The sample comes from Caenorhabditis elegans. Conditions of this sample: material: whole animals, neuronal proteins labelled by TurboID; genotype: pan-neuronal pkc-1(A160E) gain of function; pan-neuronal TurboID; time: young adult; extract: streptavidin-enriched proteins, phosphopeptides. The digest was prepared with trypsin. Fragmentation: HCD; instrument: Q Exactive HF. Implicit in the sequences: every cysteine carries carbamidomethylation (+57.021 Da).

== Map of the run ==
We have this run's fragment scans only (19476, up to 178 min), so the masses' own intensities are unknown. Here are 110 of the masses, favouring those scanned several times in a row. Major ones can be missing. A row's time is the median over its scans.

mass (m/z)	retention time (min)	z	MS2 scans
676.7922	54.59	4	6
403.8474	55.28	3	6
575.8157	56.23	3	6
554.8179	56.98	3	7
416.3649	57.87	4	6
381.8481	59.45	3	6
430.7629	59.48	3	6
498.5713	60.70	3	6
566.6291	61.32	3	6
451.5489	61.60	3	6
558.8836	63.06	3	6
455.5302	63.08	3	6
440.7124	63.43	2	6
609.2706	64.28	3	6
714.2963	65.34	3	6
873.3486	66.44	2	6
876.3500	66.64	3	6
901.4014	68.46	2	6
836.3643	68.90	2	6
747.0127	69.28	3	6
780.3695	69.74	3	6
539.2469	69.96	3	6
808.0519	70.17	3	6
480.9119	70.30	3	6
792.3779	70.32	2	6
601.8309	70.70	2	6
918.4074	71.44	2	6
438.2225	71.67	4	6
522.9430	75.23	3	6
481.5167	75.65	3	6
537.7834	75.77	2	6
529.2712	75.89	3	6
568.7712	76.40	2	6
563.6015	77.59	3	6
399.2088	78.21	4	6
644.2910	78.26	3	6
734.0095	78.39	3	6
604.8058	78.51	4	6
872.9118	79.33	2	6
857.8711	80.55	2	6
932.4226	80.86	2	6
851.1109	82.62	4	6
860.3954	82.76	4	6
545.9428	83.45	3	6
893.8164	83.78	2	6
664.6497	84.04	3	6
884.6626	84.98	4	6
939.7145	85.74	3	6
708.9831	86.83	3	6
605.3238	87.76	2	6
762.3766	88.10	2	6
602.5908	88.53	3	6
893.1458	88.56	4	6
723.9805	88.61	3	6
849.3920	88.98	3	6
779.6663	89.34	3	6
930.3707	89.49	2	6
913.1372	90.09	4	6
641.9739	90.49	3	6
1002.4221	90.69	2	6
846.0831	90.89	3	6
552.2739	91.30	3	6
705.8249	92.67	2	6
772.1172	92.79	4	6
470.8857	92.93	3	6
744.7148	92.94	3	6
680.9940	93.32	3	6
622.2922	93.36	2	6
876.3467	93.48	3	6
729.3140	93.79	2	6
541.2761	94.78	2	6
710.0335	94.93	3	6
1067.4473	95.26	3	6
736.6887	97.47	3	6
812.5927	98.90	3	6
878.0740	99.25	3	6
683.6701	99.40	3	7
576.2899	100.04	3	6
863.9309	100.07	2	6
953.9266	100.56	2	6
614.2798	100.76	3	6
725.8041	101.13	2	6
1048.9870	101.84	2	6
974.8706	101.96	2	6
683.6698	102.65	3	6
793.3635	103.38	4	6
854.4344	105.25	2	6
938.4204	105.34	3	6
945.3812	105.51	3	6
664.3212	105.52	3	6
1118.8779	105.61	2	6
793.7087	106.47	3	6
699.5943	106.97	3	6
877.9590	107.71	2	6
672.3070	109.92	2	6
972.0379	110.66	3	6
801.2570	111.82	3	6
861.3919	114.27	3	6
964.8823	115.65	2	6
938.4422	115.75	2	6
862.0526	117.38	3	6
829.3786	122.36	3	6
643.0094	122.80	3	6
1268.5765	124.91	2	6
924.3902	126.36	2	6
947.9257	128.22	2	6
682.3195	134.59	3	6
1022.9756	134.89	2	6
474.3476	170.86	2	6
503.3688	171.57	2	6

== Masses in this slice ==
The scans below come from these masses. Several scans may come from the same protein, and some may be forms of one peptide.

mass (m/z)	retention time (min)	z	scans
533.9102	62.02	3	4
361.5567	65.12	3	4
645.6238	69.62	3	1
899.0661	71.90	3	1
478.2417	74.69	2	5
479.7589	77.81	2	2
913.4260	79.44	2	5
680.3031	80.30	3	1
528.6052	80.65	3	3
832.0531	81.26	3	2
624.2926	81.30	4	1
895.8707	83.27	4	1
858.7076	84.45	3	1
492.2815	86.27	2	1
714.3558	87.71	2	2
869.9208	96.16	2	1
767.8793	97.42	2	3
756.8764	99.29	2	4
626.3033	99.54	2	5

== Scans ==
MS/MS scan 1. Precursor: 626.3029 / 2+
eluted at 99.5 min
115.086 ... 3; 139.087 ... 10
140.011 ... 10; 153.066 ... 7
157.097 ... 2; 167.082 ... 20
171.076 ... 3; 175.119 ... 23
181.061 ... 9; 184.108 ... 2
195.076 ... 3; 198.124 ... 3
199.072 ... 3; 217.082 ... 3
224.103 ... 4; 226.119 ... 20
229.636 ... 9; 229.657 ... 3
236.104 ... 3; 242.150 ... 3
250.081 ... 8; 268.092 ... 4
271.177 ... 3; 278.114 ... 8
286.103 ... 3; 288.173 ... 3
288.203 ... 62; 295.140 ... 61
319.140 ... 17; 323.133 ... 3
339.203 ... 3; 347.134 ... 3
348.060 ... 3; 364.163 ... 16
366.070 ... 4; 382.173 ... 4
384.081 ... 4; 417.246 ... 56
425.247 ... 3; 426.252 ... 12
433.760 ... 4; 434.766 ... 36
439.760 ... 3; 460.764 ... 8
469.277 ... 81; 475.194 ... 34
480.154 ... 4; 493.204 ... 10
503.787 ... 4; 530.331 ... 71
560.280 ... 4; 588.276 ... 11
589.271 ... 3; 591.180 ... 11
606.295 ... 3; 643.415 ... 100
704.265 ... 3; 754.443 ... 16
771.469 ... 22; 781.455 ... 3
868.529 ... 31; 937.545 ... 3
Peptide: ESS[Phospho]PQLLELR 99%
Peak identities:
y(1)	175.12
internal PQ-CO	198.12
b(2)-H2O	199.07
b(2)	217.08
internal PQ	226.12
internal QL	242.15
y(2)-NH3	271.18
b(3)-H3PO4	286.10
y(2)	288.20
internal PQL	339.20
b(3)-H2O	366.07
b(3)	384.08
y(3)	417.25
y(7)-NH3^2+	426.25
y(7)^2+	434.77
y(8)-H3PO4^2+	469.28
y(4)	530.33
b(5)-H2O	591.18
y(5)	643.42
b(6)-H2O	704.27
y(6)-NH3	754.44
y(6)	771.47
y(7)	868.53
y(8)-H3PO4	937.55

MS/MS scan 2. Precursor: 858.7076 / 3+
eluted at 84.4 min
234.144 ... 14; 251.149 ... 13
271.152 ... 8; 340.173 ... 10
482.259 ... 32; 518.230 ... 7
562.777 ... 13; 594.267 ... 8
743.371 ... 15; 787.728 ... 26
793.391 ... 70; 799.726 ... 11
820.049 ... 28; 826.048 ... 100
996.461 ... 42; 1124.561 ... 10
Peptide: RNS[Phospho]S[Phospho]ASVISATSEKGENVDTFSK 20%; or RNS[Phospho]SASVIS[Phospho]ATSEKGENVDTFSK 15%; or RNS[Phospho]SAS[Phospho]VISATSEKGENVDTFSK 15%; or RNS[Phospho]SASVISATS[Phospho]EKGENVDTFSK 5%
Peak identities (first sequence):
y(2)	234.14
b(2)	271.15
b(3)-H3PO4	340.17
y(4)	482.26
b(10)-H3PO4^2+	518.23
y(10)^2+	562.78
precursor-H3PO4^3+	826.05
y(9)	996.46
y(10)	1124.56

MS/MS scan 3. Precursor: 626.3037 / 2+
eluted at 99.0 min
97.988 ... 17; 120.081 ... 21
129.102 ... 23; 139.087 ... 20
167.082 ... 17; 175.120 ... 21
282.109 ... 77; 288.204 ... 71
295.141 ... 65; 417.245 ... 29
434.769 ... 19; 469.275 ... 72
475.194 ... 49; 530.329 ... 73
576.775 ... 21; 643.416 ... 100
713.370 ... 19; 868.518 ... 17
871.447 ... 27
The same precursor as scan 1. Recurring here: that scan's y(1), y(2), y(3), y(4), y(5), y(7) and y(7)^2+.
Peptide: ESS[Phospho]PQLLELR 90%; or ES[Phospho]SPQLLELR 5%
Peak identities (first sequence):
y(1)	175.12
y(2)	288.20
y(3)	417.25
y(7)^2+	434.77
y(8)-H3PO4^2+	469.28
y(4)	530.33
y(5)	643.42
y(7)	868.52

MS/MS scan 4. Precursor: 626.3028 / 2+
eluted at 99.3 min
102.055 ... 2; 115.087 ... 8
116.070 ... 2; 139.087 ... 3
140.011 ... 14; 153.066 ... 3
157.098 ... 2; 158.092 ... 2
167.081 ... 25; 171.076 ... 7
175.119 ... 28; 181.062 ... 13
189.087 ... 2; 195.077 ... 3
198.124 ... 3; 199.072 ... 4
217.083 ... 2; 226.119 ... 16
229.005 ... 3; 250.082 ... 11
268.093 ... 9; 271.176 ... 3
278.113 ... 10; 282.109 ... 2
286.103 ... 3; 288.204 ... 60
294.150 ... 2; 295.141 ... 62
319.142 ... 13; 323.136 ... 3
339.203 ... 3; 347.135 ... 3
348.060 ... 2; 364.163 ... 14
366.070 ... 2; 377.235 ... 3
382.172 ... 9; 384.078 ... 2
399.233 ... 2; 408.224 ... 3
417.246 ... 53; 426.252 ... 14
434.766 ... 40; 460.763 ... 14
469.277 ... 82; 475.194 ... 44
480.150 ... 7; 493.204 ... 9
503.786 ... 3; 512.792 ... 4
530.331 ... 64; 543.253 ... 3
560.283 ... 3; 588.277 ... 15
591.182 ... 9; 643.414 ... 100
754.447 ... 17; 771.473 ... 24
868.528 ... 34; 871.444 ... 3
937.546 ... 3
The same precursor as scan 1 and at about the same time. Recurring here: that scan's y(1), y(2), y(3), y(4), y(5), y(6), y(7) and y(7)^2+.
Peptide: ESS[Phospho]PQLLELR 99%
Peak identities:
a(1)	102.06
y(1)-NH3	158.09
y(1)	175.12
a(2)	189.09
internal PQ-CO	198.12
b(2)-H2O	199.07
b(2)	217.08
internal PQ	226.12
y(2)-NH3	271.18
b(3)-H3PO4	286.10
y(2)	288.20
internal PQL	339.20
b(3)-H2O	366.07
y(6)-H2O^2+	377.24
b(3)	384.08
y(3)-H2O	399.23
y(3)	417.25
y(7)-NH3^2+	426.25
y(7)^2+	434.77
y(8)-H3PO4^2+	469.28
internal SS[Phospho]PQ	480.15
y(9)-H3PO4^2+	512.79
y(4)	530.33
b(5)-H2O	591.18
y(5)	643.41
y(6)-NH3	754.45
y(6)	771.47
y(7)	868.53
y(8)-H3PO4	937.55

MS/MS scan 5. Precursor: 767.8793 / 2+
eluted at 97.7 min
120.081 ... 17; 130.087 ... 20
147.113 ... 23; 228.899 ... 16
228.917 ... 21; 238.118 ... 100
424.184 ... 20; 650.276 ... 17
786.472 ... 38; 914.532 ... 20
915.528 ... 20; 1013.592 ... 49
Peptide: ADS[Phospho]PAVQQDLLAVK 90%
Peak identities:
y(1)-NH3	130.09
y(1)	147.11
b(5)-H3PO4	424.18
y(7)	786.47
y(8)	914.53
y(8) M+1	915.53
y(9)	1013.59

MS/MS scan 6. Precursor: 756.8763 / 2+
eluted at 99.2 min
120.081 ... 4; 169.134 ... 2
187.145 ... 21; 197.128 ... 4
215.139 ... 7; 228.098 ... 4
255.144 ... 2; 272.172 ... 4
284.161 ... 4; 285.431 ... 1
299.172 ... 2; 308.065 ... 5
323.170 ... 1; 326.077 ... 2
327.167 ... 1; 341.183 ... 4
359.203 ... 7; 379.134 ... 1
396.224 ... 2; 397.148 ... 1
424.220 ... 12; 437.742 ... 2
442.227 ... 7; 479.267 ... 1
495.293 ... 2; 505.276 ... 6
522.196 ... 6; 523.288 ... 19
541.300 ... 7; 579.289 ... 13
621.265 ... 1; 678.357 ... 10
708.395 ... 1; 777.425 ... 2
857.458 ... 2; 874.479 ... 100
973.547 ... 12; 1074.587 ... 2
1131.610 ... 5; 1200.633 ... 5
Peptide: TLS[Phospho]GTVPVVGYSPR 98%
Peak identities:
a(2)	187.15
b(2)-H2O	197.13
b(2)	215.14
y(2)-NH3	255.14
y(2)	272.17
b(3)-H3PO4	284.16
internal S[Phospho]GT-H2O	308.07
internal S[Phospho]GT	326.08
b(4)-H3PO4	341.18
y(3)	359.20
y(8)^2+	437.74
b(5)-H3PO4	442.23
b(5)-H2O	522.20
b(6)-H3PO4	541.30
y(5)	579.29
b(6)-H2O	621.27
y(6)	678.36
y(7)	777.43
y(8)-NH3	857.46
y(8)	874.48
y(9)	973.55
y(10)	1074.59
y(11)	1131.61
y(12)-H3PO4	1200.63

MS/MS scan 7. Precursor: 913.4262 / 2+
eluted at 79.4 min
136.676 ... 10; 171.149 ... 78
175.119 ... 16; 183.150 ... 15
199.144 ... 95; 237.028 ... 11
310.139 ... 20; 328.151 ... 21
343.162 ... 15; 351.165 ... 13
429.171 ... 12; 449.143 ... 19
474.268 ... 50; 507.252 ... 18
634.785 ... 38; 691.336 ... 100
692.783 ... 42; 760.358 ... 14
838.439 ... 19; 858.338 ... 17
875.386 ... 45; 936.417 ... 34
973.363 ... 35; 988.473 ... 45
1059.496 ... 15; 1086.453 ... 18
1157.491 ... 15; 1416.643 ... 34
Peptide: VVIGGDQALDS[Phospho]PSGSTSR 90%
Peak identities:
a(2)	171.15
y(1)	175.12
b(2)	199.14
internal IGGD	343.16
y(5)	507.25
y(7)	691.34
y(8)-H3PO4	760.36
y(8)	858.34
y(9)-H3PO4	875.39
y(9)	973.36
y(10)-H3PO4	988.47
y(11)-H3PO4	1059.50
y(10)	1086.45
y(11)	1157.49
y(15)-H3PO4	1416.64

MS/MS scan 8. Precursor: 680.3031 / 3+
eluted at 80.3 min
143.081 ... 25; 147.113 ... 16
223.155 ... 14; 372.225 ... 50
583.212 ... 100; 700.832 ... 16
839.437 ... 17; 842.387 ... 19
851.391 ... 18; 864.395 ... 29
Peptide: AAVS[Phospho]TEDMAMIDSHKPQK 60%; or AAVST[Phospho]EDMAMIDSHKPQK 30%
Peak identities (first sequence):
b(2)	143.08
y(1)	147.11
y(3)	372.23
y(12)^2+	700.83
y(7)	839.44

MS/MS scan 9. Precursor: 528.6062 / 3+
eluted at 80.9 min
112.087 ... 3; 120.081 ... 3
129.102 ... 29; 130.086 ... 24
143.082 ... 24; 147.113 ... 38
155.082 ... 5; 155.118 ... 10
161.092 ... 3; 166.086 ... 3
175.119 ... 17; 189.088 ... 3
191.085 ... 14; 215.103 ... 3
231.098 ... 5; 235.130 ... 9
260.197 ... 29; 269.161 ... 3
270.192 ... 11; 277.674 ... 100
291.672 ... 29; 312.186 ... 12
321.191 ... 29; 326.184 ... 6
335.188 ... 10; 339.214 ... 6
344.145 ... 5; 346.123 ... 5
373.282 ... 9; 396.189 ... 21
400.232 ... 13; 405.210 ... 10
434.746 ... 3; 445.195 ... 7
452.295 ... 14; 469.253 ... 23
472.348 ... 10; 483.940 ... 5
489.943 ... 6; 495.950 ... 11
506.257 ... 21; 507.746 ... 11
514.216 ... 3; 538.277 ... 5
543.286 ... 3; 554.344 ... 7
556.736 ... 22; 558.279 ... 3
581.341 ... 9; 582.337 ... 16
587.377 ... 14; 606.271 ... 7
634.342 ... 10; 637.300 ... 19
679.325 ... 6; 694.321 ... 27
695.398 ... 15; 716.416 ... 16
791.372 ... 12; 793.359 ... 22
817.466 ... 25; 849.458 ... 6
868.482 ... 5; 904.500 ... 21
Peptide: RKDS[Phospho]ISTEDVILK 99%
Peak identities:
immonium R-NH3	112.09
y(1)-H2O	129.10
y(1)-NH3	130.09
y(1)	147.11
b(4)-H3PO4^2+	235.13
y(2)	260.20
b(5)-H3PO4^2+	291.67
b(6)-H3PO4^2+	335.19
internal EDV	344.15
internal TED	346.12
y(3)	373.28
b(3)	400.23
internal TEDV	445.20
b(4)-H3PO4	469.25
y(4)	472.35
precursor-H3PO4^3+	495.95
b(9)-H3PO4^2+	507.75
b(9)^2+	556.74
b(5)-H3PO4	582.34
y(5)	587.38
b(10)^2+	606.27
y(6)	716.42
y(7)	817.47
y(8)	904.50

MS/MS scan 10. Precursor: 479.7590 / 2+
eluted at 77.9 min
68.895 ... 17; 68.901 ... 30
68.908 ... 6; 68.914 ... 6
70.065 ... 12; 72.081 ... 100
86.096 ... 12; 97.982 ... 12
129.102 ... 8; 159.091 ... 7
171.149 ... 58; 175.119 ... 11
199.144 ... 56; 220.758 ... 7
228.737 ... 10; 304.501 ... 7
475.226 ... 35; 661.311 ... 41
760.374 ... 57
Peptide: VVVWGQDR 99%
Peak identities:
immonium V	72.08
immonium W	159.09
a(2)	171.15
y(1)	175.12
b(2)	199.14
y(4)	475.23
y(5)	661.31
y(6)	760.37

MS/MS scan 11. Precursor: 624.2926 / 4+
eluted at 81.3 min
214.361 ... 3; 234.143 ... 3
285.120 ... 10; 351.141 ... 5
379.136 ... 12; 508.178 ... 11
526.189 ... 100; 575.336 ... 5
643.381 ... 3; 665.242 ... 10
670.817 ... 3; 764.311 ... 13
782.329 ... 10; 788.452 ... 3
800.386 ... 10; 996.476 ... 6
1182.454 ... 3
Peptide: RNSS[Phospho]ASVISATSEKGENVDTFSK 30%; or RNS[Phospho]SASVISATSEKGENVDTFSK 25%
Peak identities (first sequence):
y(2)	234.14
b(6)-H2O	665.24
y(12)^2+	670.82
b(7)-H2O	764.31
b(7)	782.33
y(15)^2+	800.39
y(9)	996.48

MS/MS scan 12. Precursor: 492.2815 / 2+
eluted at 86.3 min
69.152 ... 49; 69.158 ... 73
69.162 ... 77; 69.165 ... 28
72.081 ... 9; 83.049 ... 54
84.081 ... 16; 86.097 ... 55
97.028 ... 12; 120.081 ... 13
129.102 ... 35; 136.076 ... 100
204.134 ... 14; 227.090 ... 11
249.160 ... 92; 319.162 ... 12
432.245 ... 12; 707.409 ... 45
Peptide: YIFKIDGK 99%
Peak identities:
immonium K-NH3	84.08
immonium L/I	86.10
immonium F	120.08
y(1)-H2O	129.10
immonium Y	136.08
y(2)	204.13
a(2)	249.16
y(3)	319.16
y(4)	432.25
y(6)	707.41

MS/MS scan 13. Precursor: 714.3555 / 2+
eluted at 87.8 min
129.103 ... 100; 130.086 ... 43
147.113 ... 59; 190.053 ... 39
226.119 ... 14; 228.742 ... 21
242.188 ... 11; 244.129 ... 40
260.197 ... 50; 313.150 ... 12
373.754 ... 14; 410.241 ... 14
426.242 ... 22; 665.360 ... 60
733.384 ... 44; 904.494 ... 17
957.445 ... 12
Compared with scan 9, this peptide measures about 156.10 Da lighter. Recurring here: that scan's y(1), y(2) and y(8). Moved by the same mass: that scan's b(3) to 244.13 (b(2) here).
Peptide: KDS[Phospho]ISTEDVILK 95%
Peak identities:
y(1)-H2O	129.10
y(1)-NH3	130.09
y(1)	147.11
b(2)-H2O	226.12
y(2)-H2O	242.19
b(2)	244.13
y(2)	260.20
b(3)-H3PO4	313.15
b(4)-H3PO4	426.24
precursor-H3PO4^2+	665.36
y(8)	904.49
b(9)-H3PO4	957.45

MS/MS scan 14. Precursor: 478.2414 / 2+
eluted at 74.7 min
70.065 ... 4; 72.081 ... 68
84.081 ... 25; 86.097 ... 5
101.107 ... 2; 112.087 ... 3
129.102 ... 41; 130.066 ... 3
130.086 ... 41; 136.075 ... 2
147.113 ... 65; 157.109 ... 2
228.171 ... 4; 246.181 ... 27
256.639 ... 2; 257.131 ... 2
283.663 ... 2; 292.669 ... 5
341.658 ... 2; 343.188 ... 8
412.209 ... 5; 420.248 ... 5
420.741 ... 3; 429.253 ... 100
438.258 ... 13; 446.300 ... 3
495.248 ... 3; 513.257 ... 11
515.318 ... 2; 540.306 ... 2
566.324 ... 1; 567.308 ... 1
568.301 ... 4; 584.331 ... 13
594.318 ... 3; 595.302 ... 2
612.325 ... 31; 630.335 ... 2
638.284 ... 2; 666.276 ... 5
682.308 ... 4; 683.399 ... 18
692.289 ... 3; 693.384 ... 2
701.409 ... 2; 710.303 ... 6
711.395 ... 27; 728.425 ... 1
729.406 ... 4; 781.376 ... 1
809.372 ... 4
Peptide: RWS[Phospho]TVVK 95%
Peak identities:
immonium V	72.08
immonium K-NH3	84.08
immonium K	101.11
immonium R-NH3	112.09
y(1)-H2O	129.10
y(1)-NH3	130.09
y(1)	147.11
y(2)-H2O	228.17
y(2)	246.18
b(4)-H3PO4^2+	257.13
b(2)	343.19
b(3)-H3PO4	412.21
precursor-H3PO4^2+	429.25
y(4)	446.30
b(4)-H3PO4	513.26
y(5)-H3PO4	515.32
b(5)-H3PO4	612.33
a(5)	682.31
b(5)-H2O	692.29
b(5)	710.30
b(6)-H3PO4	711.40
a(6)	781.38
b(6)	809.37

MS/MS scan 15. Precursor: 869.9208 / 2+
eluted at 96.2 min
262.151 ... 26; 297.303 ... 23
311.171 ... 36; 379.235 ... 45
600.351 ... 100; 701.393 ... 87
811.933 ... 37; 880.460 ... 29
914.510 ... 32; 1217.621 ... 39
Peptide: QLS[Phospho]LSDTNVTPQISR 90%
Peak identities:
y(2)	262.15
b(3)-H3PO4	311.17
y(5)	600.35
y(6)	701.39
y(8)	914.51
y(11)	1217.62

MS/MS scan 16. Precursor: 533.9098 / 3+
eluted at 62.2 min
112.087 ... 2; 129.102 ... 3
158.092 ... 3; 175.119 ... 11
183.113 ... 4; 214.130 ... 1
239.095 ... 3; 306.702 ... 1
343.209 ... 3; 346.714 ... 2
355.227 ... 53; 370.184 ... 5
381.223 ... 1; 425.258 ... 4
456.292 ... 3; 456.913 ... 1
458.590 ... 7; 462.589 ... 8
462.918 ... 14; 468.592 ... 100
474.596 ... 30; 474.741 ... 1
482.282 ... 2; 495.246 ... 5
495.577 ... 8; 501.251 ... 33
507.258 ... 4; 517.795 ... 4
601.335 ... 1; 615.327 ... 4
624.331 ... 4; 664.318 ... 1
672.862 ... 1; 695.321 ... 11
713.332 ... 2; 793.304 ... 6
Peptide: none found

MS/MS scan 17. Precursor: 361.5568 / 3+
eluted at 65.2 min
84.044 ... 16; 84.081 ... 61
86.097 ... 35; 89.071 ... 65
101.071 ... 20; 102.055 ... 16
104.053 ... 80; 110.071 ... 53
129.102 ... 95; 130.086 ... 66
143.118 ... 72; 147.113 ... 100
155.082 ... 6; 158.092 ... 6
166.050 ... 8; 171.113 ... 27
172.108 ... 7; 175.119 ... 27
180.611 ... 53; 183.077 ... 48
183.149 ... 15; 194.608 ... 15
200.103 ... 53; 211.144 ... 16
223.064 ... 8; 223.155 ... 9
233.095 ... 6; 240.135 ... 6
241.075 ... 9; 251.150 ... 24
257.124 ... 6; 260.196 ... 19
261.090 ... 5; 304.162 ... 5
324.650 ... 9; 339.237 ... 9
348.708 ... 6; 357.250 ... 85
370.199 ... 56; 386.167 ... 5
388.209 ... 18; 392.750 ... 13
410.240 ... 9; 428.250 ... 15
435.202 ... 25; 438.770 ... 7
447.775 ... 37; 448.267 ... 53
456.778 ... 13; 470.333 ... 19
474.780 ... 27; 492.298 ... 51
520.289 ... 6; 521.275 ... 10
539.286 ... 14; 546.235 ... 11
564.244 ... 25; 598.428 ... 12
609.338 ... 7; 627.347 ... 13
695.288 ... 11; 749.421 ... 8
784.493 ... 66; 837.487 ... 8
Peptide: VAQGEKLPLK 99%
Peak identities:
immonium E-H2O	84.04
immonium K-NH3	84.08
immonium L/I	86.10
immonium Q	101.07
immonium E	102.06
y(1)-H2O	129.10
y(1)-NH3	130.09
a(2)	143.12
y(1)	147.11
b(2)	171.11
internal AQG	257.12
y(2)	260.20
y(3)-H2O	339.24
y(3)	357.25
internal AQGE	386.17
y(7)^2+	392.75
internal GEKL	428.25
y(8)-H2O^2+	447.78
y(8)-NH3^2+	448.27
y(8)^2+	456.78
y(4)	470.33
y(9)^2+	492.30
y(5)	598.43
y(7)	784.49

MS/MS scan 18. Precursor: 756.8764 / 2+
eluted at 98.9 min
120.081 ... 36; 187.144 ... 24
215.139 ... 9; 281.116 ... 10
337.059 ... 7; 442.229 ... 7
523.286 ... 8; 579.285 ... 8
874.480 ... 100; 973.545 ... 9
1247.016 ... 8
The same precursor as scan 6 and at about the same time. Recurring here: scan 6's b(2), y(5), y(8) and y(9).
Peptide: TLS[Phospho]GTVPVVGYSPR 65%; or TLSGT[Phospho]VPVVGYSPR 20%
Peak identities (first sequence):
a(2)	187.14
b(2)	215.14
b(5)-H3PO4	442.23
y(5)	579.29
y(8)	874.48
y(9)	973.55

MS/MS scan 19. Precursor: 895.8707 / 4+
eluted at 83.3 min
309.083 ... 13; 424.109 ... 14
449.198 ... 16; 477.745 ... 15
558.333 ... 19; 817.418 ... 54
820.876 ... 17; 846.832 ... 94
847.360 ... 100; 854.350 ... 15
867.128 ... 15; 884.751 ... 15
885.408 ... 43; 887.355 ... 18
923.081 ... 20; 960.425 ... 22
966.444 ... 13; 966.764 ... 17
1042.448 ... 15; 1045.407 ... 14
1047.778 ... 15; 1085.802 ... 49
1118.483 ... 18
Peptide: not identified

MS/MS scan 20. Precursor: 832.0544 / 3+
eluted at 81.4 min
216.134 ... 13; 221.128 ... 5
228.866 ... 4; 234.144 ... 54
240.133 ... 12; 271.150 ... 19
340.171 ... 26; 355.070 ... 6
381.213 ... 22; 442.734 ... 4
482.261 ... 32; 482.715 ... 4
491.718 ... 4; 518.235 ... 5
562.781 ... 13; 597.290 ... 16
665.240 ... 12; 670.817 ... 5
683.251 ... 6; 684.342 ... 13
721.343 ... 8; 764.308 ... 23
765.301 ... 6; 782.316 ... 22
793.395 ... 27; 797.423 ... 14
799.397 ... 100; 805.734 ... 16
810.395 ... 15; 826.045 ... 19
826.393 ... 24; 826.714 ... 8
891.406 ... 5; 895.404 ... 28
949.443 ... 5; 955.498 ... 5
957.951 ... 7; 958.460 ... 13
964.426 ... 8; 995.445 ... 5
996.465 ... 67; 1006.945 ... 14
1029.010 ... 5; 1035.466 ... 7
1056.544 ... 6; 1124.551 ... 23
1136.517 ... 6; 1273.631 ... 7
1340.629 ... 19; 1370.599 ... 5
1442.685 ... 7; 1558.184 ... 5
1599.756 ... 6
Peptide: RNS[Phospho]SASVISATSEKGENVDTFSK 85%; or RNSS[Phospho]ASVISATSEKGENVDTFSK 10%
Peak identities (first sequence):
y(2)-H2O	216.13
y(2)	234.14
b(2)	271.15
b(3)-H3PO4	340.17
y(3)	381.21
b(9)-H3PO4^2+	442.73
y(4)	482.26
b(9)-H2O^2+	482.72
b(9)^2+	491.72
b(10)-H2O^2+	518.24
y(10)^2+	562.78
y(5)	597.29
b(6)-H2O	665.24
y(12)^2+	670.82
b(6)	683.25
b(7)-H3PO4	684.34
y(13)^2+	721.34
b(7)-H2O	764.31
b(7)-NH3	765.30
b(7)	782.32
b(8)-H3PO4	797.42
precursor-H3PO4^3+	799.40
y(7)	810.40
precursor-H2O^3+	826.05
precursor-NH3^3+	826.39
b(17)-NH3^2+	891.41
b(8)	895.40
b(18)^2+	949.44
b(10)-H3PO4	955.50
b(19)-H3PO4^2+	957.95
b(19)-H3PO4^2+ M+1	958.46
b(9)-H2O	964.43
y(9)	996.47
b(19)^2+	1006.95
y(20)^2+	1029.01
b(10)-H2O	1035.47
b(11)-H3PO4	1056.54
y(10)	1124.55
b(11)-H2O	1136.52
y(12)	1340.63
b(13)	1370.60
y(15)	1599.76

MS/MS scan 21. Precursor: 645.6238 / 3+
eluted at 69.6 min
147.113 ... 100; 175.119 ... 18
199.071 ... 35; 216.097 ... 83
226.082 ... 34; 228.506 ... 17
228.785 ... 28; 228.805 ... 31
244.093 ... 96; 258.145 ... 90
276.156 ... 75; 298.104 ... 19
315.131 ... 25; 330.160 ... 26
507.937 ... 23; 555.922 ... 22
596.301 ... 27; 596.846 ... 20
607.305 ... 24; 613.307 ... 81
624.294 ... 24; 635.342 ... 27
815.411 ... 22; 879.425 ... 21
Peptide: NEAKKS[Phospho]FGNDEM[Oxidation]LVEK 90%
Peak identities:
y(1)	147.11
a(2)	216.10
b(2)-H2O	226.08
b(2)	244.09
y(2)-H2O	258.15
y(2)	276.16
b(3)-NH3	298.10
b(3)	315.13
precursor-CH4SO^3+	624.29
y(5)	635.34
y(7)-CH4SO	815.41

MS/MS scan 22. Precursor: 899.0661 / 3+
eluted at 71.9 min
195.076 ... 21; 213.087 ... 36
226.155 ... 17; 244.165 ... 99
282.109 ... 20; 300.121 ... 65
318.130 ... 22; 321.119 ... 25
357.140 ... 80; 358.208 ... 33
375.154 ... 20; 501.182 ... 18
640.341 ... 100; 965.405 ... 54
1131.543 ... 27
Peptide: [Acetyl]-STSGSGGGNTPDLSKENVASS[Phospho]PNANPK 45%; or [Acetyl]-STSGSGGGNTPDLSKENVAS[Phospho]SPNANPK 10%
Peak identities (first sequence):
b(2)-H2O	213.09
y(2)-H2O	226.16
y(2)	244.17
b(3)-H2O	300.12
b(3)	318.13
b(4)-H2O	357.14
y(3)	358.21
b(4)	375.15
y(6)	640.34
y(9)	965.41

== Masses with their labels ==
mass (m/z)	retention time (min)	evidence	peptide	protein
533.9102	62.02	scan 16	unknown	-
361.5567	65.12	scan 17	VAQGEKLPLK	mccc-1
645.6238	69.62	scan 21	NEAKKS[Phospho]FGNDEM[Oxidation]LVEK	mccc-1
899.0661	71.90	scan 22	[Acetyl]-STSGSGGGNTPDLSKENVASS[Phospho]PNANPK (only a guess)	ztf-7, if the peptide is right
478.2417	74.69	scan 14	RWS[Phospho]TVVK	mccc-1
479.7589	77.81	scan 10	VVVWGQDR	mccc-1
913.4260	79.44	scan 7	VVIGGDQALDS[Phospho]PSGSTSR	a variant or close relative of mvk-1
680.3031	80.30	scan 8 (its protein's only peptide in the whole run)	AAVS[Phospho]TEDMAMIDSHKPQK (site uncertain)	sulp-7 (rests on one peptide)
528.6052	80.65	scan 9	RKDS[Phospho]ISTEDVILK	pcaf-1
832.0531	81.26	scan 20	RNS[Phospho]SASVISATSEKGENVDTFSK (site uncertain)	mvk-1
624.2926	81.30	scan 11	RNSS[Phospho]ASVISATSEKGENVDTFSK (only a guess)	mvk-1, if the peptide is right
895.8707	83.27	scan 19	unknown	-
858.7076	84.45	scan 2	RNS[Phospho]S[Phospho]ASVISATSEKGENVDTFSK (only a guess)	mvk-1, if the peptide is right
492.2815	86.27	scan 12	YIFKIDGK	mccc-1
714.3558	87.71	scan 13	KDS[Phospho]ISTEDVILK	pcaf-1
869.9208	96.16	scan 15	QLS[Phospho]LSDTNVTPQISR	glb-29
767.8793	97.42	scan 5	ADS[Phospho]PAVQQDLLAVK	mvk-1
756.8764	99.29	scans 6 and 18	TLS[Phospho]GTVPVVGYSPR	ztf-7
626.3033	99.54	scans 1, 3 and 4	ESS[Phospho]PQLLELR	pcaf-1

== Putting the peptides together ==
- Scans 1, 3, 4, 9 and 13: 3 peptides of histone acetyltransferase (pcaf-1, Q9N3S7). These scans cover residues 306-318 and 617-626 of its 767 residues.
- Scans 5, 7 and 20: 3 peptides of GHMP kinase C-terminal domain-containing protein (mvk-1, A0A8S4QB65) or of its close relatives. Scans 2 and 11 may belong here too.
- Scans 10, 12, 14, 17 and 21: 5 peptides of Methylcrotonoyl-CoA carboxylase subunit alpha, mitochondrial (mccc-1, O45430). These scans cover residues 203-218, 332-341, 405-412, 509-516 and 562-568 of its 671 residues.